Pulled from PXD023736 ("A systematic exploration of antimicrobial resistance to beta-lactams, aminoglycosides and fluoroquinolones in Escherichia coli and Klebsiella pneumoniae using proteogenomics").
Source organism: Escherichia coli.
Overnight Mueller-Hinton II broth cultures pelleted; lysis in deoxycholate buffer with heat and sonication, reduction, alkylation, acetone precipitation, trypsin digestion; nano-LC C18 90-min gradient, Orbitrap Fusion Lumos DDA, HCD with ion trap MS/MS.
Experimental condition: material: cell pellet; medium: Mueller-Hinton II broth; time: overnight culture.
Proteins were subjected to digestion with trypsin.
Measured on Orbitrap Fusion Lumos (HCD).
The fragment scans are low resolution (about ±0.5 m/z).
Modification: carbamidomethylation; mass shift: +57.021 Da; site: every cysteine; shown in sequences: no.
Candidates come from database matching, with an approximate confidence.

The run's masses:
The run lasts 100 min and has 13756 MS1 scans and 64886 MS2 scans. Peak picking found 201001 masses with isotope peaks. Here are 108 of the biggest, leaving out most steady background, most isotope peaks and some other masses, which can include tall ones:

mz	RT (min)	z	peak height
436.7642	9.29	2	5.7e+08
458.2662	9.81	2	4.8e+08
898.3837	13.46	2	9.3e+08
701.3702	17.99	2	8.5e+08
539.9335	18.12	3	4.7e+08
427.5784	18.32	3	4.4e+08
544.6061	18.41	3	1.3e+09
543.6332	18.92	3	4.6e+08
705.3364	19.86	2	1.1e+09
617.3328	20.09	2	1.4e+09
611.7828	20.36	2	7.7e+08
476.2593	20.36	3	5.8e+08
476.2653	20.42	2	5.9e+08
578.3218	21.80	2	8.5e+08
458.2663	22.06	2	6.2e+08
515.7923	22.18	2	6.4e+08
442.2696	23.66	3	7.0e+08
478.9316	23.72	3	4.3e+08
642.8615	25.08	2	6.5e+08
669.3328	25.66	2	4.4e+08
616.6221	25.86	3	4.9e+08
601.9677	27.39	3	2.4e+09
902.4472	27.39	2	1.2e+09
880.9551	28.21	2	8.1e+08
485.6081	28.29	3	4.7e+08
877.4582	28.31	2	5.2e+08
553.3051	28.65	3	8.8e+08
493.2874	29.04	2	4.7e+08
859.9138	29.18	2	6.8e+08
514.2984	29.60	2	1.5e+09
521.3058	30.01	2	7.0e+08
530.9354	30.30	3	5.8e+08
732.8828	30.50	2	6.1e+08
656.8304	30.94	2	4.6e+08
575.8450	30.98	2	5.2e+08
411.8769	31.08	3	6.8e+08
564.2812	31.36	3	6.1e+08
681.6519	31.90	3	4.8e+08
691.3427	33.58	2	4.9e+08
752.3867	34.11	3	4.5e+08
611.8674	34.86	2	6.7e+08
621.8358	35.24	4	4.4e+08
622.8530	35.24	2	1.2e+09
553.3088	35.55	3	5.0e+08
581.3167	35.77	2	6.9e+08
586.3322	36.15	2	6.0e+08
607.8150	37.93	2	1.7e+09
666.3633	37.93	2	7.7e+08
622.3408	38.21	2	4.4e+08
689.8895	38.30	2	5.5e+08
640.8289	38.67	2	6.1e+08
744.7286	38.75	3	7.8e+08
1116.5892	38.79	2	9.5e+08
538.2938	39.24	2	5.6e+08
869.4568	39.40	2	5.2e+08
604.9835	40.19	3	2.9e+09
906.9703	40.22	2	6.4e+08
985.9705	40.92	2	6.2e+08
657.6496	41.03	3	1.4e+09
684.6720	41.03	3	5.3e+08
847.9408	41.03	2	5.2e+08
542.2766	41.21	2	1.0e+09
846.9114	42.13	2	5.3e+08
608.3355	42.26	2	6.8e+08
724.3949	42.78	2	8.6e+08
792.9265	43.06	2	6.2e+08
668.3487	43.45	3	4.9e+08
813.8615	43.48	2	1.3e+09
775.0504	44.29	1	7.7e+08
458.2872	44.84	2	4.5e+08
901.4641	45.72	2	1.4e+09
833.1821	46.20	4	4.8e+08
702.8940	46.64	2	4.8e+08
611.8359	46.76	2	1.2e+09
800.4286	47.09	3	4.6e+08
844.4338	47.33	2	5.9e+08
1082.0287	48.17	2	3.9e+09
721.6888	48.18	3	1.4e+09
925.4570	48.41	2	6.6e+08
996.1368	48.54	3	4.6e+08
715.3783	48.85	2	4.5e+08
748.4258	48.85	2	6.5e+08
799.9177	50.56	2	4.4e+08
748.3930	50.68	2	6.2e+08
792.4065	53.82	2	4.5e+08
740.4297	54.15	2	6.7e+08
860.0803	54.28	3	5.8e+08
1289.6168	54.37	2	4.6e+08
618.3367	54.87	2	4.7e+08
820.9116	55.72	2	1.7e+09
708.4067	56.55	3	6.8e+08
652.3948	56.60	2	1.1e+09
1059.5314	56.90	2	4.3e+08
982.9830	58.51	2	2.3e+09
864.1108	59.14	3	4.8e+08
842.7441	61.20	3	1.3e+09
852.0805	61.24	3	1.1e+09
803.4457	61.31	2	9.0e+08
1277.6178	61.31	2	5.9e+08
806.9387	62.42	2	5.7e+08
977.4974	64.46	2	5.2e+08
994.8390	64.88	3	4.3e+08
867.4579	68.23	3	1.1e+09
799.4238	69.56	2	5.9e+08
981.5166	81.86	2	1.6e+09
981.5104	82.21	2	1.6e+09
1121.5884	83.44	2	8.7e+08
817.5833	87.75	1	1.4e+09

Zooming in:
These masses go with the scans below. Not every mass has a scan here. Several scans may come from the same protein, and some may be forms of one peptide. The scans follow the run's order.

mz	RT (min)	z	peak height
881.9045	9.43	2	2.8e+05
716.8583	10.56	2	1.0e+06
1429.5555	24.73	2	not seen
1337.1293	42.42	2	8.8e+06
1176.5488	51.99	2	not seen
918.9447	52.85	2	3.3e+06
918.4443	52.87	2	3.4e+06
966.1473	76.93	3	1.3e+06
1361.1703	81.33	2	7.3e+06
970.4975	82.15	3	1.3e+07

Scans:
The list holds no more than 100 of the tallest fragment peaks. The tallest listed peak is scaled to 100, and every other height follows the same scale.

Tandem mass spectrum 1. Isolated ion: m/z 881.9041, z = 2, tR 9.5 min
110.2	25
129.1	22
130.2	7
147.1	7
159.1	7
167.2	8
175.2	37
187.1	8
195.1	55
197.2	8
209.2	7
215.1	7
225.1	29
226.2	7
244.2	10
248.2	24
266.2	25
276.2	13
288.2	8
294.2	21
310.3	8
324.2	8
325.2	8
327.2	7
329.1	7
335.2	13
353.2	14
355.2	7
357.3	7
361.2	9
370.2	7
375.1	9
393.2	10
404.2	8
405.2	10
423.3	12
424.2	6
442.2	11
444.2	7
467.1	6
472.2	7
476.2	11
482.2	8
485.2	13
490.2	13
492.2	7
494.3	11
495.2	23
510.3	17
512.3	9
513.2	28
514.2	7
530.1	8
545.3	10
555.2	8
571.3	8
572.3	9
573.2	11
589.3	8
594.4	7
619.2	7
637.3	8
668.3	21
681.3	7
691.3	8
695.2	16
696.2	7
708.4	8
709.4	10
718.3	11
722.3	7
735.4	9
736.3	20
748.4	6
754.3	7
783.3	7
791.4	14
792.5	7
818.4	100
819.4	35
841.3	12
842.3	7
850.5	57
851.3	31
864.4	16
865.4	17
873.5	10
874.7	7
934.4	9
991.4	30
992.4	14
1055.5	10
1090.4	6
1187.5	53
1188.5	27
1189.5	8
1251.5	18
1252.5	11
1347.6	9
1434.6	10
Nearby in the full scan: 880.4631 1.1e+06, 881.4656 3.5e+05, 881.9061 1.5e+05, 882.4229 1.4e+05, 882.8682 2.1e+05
Ion assignments:
197.2 → a2
225.1 → b2
324.2 → b3
375.1 → y4-18
393.2 → y4 or b4-18
494.3 → b5-18
512.3 → b5
530.1 → y5
668.3 → a7
736.3 → y7-18
754.3 → y7
791.4 → b8-18
792.5 → b8-18 13C
991.4 → b10-18
992.4 → b10-18 13C
1251.5 → y12
1252.5 → y12 13C
Assignment: HSVSTPSLEASHHATSD, probable
Protein: HTH-type transcriptional regulator GalR (galR, P03024)

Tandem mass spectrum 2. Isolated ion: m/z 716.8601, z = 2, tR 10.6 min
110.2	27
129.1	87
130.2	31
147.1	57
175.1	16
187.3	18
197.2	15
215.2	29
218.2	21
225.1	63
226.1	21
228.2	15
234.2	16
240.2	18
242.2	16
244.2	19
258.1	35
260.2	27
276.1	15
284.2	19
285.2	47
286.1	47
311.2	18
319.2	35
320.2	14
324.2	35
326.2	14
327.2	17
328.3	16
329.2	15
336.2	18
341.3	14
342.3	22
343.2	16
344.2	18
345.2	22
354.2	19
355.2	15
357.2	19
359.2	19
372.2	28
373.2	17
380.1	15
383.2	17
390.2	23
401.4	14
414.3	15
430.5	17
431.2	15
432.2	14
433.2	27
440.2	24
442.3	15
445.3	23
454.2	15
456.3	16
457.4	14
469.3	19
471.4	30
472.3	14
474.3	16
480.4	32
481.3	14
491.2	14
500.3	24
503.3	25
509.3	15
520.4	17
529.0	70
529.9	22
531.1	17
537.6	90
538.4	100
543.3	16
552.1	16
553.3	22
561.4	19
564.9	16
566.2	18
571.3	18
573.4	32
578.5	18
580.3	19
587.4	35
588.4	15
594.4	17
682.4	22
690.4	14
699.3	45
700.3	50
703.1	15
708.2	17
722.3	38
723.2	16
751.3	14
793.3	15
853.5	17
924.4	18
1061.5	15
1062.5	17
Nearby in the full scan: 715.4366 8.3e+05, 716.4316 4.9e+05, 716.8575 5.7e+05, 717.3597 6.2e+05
Ion assignments:
129.1 → y1-18
147.1 → y1
197.2 → a2
225.1 → b2
242.2 → y2-18
260.2 → y2
319.2 → b6^2
341.3 → y3-18
344.2 → a3
354.2 → b3-18
359.2 → y3
372.2 → b3
474.3 → y4
480.4 → b9^2
491.2 → b4-18
509.3 → b4
580.3 → b5
587.4 → b11^2
682.4 → y6
751.3 → b7
853.5 → y8
924.4 → y9
1061.5 → y10
Assignment: HSFHAGNHADVLK, confident
Protein: Ribosomal RNA large subunit methyltransferase J (rlmJ, P37634)

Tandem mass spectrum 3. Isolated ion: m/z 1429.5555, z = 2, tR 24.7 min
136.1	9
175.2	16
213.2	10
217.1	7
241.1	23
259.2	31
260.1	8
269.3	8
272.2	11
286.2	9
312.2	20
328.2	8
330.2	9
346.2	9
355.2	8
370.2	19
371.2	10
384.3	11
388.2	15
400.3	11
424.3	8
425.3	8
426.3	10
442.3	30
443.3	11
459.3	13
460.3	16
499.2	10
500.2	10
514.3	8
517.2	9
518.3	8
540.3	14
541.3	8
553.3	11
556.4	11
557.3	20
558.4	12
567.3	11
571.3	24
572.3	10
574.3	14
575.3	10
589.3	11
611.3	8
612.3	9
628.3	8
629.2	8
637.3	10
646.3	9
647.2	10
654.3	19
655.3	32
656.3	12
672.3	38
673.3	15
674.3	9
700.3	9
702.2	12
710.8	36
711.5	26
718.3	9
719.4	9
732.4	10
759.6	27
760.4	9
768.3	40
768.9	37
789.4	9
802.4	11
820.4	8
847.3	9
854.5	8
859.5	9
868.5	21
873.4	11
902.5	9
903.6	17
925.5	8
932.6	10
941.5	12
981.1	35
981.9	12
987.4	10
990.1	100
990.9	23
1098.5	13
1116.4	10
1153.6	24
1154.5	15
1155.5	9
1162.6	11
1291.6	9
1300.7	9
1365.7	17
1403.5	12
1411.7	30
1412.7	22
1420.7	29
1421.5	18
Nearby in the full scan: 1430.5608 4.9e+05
Ion assignments:
269.3 → b2-17
286.2 → b2
388.2 → y3-18
424.3 → b3-18
425.3 → b3-17
442.3 → b3
443.3 → b3 13C
517.2 → y4-18
540.3 → b4-17
557.3 → b4
646.3 → y5-18
654.3 → b5-18
655.3 → b5-17
656.3 → b5-17 13C
672.3 → b5
673.3 → b5 13C
710.8 → b12^2
768.3 → b13^2
802.4 → b6-17
873.4 → b7-17
987.4 → b8-17
990.1 → b18^2
1116.4 → b9-17
1403.5 → b12-17
Assignment: ERRDDFANETADDAEAGDSEEEEEE, confident
Protein: Small ribosomal subunit protein bS6 (rpsF, P02358)

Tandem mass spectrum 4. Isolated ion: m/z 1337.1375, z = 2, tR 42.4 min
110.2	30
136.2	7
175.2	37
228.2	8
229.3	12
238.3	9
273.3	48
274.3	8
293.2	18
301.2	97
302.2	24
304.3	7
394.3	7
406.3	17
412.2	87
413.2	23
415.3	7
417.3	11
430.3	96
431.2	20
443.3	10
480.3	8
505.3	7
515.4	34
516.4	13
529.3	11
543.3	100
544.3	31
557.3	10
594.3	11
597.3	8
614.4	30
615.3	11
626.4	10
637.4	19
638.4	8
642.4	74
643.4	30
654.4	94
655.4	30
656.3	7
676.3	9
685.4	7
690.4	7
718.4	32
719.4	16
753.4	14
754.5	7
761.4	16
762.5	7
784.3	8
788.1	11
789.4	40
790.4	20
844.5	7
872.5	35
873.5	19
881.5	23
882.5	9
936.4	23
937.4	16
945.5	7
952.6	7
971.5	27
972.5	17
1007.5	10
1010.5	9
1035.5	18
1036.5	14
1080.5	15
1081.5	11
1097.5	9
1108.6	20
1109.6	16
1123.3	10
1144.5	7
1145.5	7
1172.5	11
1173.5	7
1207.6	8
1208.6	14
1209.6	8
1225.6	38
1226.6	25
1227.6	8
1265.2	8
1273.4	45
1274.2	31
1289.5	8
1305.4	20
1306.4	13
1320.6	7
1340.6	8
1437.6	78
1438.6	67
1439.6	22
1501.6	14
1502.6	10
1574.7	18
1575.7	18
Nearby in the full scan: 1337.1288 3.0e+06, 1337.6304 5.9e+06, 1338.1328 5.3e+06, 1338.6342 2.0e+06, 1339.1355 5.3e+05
Ion assignments:
136.2 → immonium Y
175.2 → y1
273.3 → a2
301.2 → b2
304.3 → y2
412.2 → b3-18
413.2 → b3-18 13C
417.3 → y3
430.3 → b3
431.2 → b3 13C
543.3 → b4
544.3 → b4 13C
614.4 → a5
642.4 → b5
643.4 → b5 13C
718.4 → y6
719.4 → y6 13C
761.4 → a6
789.4 → b6
790.4 → b6 13C
936.4 → b7
937.4 → b7 13C
945.5 → y8
1007.5 → a8
1035.5 → b8
1036.5 → b8 13C
1172.5 → b9
1173.5 → b9 13C
1289.5 → y11
1501.6 → y13
1502.6 → y13 13C
Assignment: HYEIVFM[Oxidation]VHPDQSEQVPGM[Oxidation]IER, probable
Protein: Small ribosomal subunit protein bS6 (rpsF, P02358)

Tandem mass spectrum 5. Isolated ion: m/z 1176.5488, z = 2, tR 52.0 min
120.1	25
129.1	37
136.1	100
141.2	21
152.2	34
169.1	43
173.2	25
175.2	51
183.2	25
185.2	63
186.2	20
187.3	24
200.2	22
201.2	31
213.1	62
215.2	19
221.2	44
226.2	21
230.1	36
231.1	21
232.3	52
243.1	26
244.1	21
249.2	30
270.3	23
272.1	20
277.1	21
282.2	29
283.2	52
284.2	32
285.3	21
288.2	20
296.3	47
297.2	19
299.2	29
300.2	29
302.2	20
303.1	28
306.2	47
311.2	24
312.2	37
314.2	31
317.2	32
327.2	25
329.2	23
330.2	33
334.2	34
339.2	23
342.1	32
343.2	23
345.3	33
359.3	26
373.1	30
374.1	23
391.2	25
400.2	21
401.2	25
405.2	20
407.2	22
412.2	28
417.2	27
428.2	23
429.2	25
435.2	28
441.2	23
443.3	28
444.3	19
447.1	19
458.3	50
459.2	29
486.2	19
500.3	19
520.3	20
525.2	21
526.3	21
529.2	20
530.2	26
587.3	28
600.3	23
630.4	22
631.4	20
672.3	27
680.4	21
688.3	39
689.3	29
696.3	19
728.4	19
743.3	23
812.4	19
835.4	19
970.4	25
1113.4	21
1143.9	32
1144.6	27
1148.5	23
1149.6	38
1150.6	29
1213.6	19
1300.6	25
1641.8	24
Ion assignments:
120.1 → immonium F
175.2 → y1
185.2 → a2
213.1 → b2
232.3 → y2
296.3 → b3-18
314.2 → b3
327.2 → y3-18
345.3 → y3
441.2 → y4-17
443.3 → b4-18
458.3 → y4
500.3 → b5-18
587.3 → y5
688.3 → y6
835.4 → y7
970.4 → b9-18
1300.6 → b13-18
Assignment: LVTFGEPDESGGEQAM[Oxidation]TELLGR, probable
Protein: HTH-type transcriptional regulator GalR (galR, P03024)

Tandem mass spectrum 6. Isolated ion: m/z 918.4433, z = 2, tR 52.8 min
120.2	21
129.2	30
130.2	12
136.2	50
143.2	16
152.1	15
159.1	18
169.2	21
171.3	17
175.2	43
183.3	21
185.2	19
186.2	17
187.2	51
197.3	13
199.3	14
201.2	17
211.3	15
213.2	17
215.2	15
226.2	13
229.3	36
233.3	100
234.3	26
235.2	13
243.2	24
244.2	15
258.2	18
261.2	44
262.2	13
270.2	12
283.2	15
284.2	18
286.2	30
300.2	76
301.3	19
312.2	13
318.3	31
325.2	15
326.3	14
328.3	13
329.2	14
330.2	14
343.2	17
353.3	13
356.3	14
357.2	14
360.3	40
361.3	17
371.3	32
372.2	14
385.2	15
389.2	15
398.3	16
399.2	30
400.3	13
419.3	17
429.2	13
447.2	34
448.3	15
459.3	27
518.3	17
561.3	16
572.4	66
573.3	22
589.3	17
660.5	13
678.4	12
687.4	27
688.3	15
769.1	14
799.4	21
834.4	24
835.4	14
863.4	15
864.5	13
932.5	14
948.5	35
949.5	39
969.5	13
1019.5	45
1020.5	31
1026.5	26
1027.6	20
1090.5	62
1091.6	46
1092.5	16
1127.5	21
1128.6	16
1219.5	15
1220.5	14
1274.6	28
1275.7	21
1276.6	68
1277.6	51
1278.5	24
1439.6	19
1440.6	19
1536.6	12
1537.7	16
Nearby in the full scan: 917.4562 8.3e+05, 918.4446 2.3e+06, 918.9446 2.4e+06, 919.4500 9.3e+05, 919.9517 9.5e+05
Ion assignments:
120.2 → immonium F
136.2 → immonium Y
159.1 → a2
175.2 → y1
187.2 → b2
300.2 → b3
343.2 → y3-17
360.3 → y3
459.3 → y4
572.4 → y5
573.3 → y5 13C
589.3 → a6
687.4 → y6
688.3 → y6 13C
769.1 → y14^2
799.4 → b8-18
834.4 → y7
835.4 → y7 13C
948.5 → y8
1019.5 → y9
1020.5 → y9 13C
1090.5 → y10
1091.6 → y10 13C
1219.5 → y11
1220.5 → y11 13C
1276.6 → y12
1277.6 → y12 13C
1439.6 → y13
1440.6 → y13 13C
1536.6 → y14
Assignment: GELPYGEAANFDLVGQR, probable
Protein: NAD-capped RNA hydrolase NudC (nudC, Q8X6X7)

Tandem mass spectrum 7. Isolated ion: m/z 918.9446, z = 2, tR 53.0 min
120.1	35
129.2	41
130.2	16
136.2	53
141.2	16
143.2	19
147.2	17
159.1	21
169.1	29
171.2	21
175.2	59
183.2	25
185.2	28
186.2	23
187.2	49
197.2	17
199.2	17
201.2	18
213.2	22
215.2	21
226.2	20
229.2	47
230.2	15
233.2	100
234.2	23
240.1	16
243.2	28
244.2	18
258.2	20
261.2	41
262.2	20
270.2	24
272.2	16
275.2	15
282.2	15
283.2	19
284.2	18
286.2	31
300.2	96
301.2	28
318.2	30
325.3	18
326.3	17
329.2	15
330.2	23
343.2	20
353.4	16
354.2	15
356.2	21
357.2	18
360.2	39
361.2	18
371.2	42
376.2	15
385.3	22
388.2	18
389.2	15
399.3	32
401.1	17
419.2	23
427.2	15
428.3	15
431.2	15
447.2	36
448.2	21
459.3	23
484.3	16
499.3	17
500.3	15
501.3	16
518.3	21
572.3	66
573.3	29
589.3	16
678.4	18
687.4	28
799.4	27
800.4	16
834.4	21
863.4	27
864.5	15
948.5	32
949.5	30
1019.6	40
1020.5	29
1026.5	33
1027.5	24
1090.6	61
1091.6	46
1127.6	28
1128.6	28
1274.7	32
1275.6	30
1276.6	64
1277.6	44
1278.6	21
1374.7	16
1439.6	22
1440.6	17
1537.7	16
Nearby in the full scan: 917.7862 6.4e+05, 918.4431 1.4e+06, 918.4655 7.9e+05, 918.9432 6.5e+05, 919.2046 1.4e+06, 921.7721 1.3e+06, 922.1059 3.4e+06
Relative to scan 6, this peptide measures about 1.00 Da heavier. Shared peaks include scan 6's b2, b3, y1, y3, y4, y5, y6 and y7.
Ion assignments:
120.1 → immonium F
136.2 → immonium Y
159.1 → a2
169.1 → b2-18
175.2 → y1
187.2 → b2
272.2 → a3
282.2 → b3-18
286.2 → y2-17
300.2 → b3
343.2 → y3-17
360.2 → y3
459.3 → y4
572.3 → y5
573.3 → y5 13C
589.3 → a6
687.4 → y6
799.4 → b8-18
800.4 → b8-18 13C
834.4 → y7
949.5 → y8
1020.5 → y9
1091.6 → y10
1537.7 → y14
Assignment: GELPYGEAAN[Deamidated]FDLVGQR, possible or GELPYGEAANFDLVGQR as its M+1 isotope, unlikely
The 1 Da shift has two readings: isotope or deamidation.
Protein: NAD-capped RNA hydrolase NudC (nudC, Q8X6X7)

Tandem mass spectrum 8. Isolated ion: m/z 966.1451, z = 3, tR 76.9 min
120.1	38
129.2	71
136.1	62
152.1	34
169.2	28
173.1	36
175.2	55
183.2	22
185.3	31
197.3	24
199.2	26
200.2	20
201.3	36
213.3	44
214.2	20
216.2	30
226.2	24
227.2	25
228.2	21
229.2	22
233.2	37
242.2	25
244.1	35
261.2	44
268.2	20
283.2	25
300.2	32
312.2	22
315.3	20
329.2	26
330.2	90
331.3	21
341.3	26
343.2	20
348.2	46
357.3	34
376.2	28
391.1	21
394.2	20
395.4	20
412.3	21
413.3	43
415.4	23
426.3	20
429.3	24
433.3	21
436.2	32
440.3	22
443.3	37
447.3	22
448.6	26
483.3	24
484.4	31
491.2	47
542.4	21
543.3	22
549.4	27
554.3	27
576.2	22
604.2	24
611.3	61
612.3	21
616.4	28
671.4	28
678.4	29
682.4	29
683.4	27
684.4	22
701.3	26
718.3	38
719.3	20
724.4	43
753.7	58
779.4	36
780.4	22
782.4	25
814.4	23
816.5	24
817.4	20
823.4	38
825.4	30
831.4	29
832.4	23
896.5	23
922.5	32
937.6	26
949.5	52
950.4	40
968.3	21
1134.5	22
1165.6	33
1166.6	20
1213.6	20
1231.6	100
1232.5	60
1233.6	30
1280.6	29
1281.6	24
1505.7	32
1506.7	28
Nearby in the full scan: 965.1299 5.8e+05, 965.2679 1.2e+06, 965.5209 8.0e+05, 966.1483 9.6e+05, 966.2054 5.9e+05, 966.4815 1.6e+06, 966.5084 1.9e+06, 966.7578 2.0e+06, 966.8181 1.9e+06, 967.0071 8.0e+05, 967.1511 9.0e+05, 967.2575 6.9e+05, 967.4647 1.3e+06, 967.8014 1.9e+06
Ion assignments:
120.1 → immonium F
136.1 → immonium Y
175.2 → y1
233.2 → a2
261.2 → b2
330.2 → b3-18
348.2 → b3
433.3 → a4
436.2 → y3
443.3 → b4-18
542.4 → b5-18
549.4 → y4
616.4 → y11^2
678.4 → y5
753.7 → y13^2
779.4 → y6
780.4 → y6 13C
949.5 → y8
950.4 → y8 13C
1134.5 → y10
1165.6 → b21-18^2
1213.6 → y11-18
1231.6 → y11
1232.5 → y11 13C
Assignment: LFSIVPDYDLNIM[Oxidation]QPGQGLTEITCR, probable
Protein: UDP-N-acetylglucosamine 2-epimerase (wecB, Q8XAR8)

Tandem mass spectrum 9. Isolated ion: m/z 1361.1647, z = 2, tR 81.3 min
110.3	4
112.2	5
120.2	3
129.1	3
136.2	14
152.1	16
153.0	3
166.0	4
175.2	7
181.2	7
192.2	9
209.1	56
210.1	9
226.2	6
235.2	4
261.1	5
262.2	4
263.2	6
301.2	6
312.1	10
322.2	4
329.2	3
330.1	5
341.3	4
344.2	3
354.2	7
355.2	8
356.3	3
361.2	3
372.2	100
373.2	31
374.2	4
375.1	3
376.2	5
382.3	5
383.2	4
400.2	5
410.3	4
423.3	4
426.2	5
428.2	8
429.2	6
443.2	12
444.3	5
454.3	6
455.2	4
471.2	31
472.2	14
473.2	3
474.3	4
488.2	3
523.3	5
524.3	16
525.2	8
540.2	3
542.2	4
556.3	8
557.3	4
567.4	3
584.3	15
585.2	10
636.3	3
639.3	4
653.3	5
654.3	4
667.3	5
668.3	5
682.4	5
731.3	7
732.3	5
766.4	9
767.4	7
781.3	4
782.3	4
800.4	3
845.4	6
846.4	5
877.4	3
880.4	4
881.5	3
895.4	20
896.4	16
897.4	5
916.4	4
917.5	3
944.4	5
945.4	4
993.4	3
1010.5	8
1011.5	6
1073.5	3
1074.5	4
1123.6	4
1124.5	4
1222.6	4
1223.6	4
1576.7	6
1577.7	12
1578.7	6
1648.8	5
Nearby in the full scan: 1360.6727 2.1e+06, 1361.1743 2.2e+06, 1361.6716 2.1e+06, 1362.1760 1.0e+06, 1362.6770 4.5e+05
Ion assignments:
120.2 → immonium F
136.2 → immonium Y
175.2 → y1
181.2 → a2
209.1 → b2
322.2 → y2
344.2 → a3
354.2 → b3-18
372.2 → b3
373.2 → b3 13C
423.3 → y3
443.2 → a4
471.2 → b4
524.3 → y4
556.3 → a5
584.3 → b5
636.3 → y5-17
653.3 → y5
731.3 → b6
732.3 → b6 13C
766.4 → y6
845.4 → b7
877.4 → y7-18
895.4 → y7
916.4 → a8
944.4 → b8
993.4 → y8-17
1010.5 → y8
1011.5 → y8 13C
1073.5 → b9
1123.6 → y9
1222.6 → y10
1223.6 → b11-18
1577.7 → y13
1578.7 → y13 13C
1648.8 → y14
Assignment: AHYVLM[Oxidation]NVEAPQ[Deamidated]EVIDELETTFR, possible or AHYVLM[Oxidation]NVEAPQEVIDELETTFR as its M+1 isotope, unlikely
The 1 Da shift has two readings: isotope or deamidation.
Protein: Small ribosomal subunit protein bS6 (rpsF, P02358)

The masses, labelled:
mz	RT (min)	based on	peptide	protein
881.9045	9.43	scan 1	HSVSTPSLEASHHATSD	galR
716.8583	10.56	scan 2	HSFHAGNHADVLK	rlmJ
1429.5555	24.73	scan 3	ERRDDFANETADDAEAGDSEEEEEE	rpsF
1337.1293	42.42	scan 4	HYEIVFM[Oxidation]VHPDQSEQVPGM[Oxidation]IER	rpsF
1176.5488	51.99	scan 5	LVTFGEPDESGGEQAM[Oxidation]TELLGR	galR
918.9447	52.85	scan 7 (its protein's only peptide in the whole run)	GELPYGEAAN[Deamidated]FDLVGQR (uncertain)	nudC (rests on one peptide)
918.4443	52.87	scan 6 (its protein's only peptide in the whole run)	GELPYGEAANFDLVGQR	nudC (rests on one peptide)
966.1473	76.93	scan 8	LFSIVPDYDLNIM[Oxidation]QPGQGLTEITCR	wecB
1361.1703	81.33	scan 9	AHYVLM[Oxidation]NVEAPQ[Deamidated]EVIDELETTFR (uncertain)	rpsF
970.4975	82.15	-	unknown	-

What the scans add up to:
- Scans 1 and 5: 2 peptides of HTH-type transcriptional regulator GalR (galR, P03024). These scans cover residues 213-234 and 327-343 of its 343 residues.
- Scans 3, 4 and 9: 3 peptides of Small ribosomal subunit protein bS6 (rpsF, P02358). These scans cover residues 3-24, 57-79 and 111-135 of its 135 residues.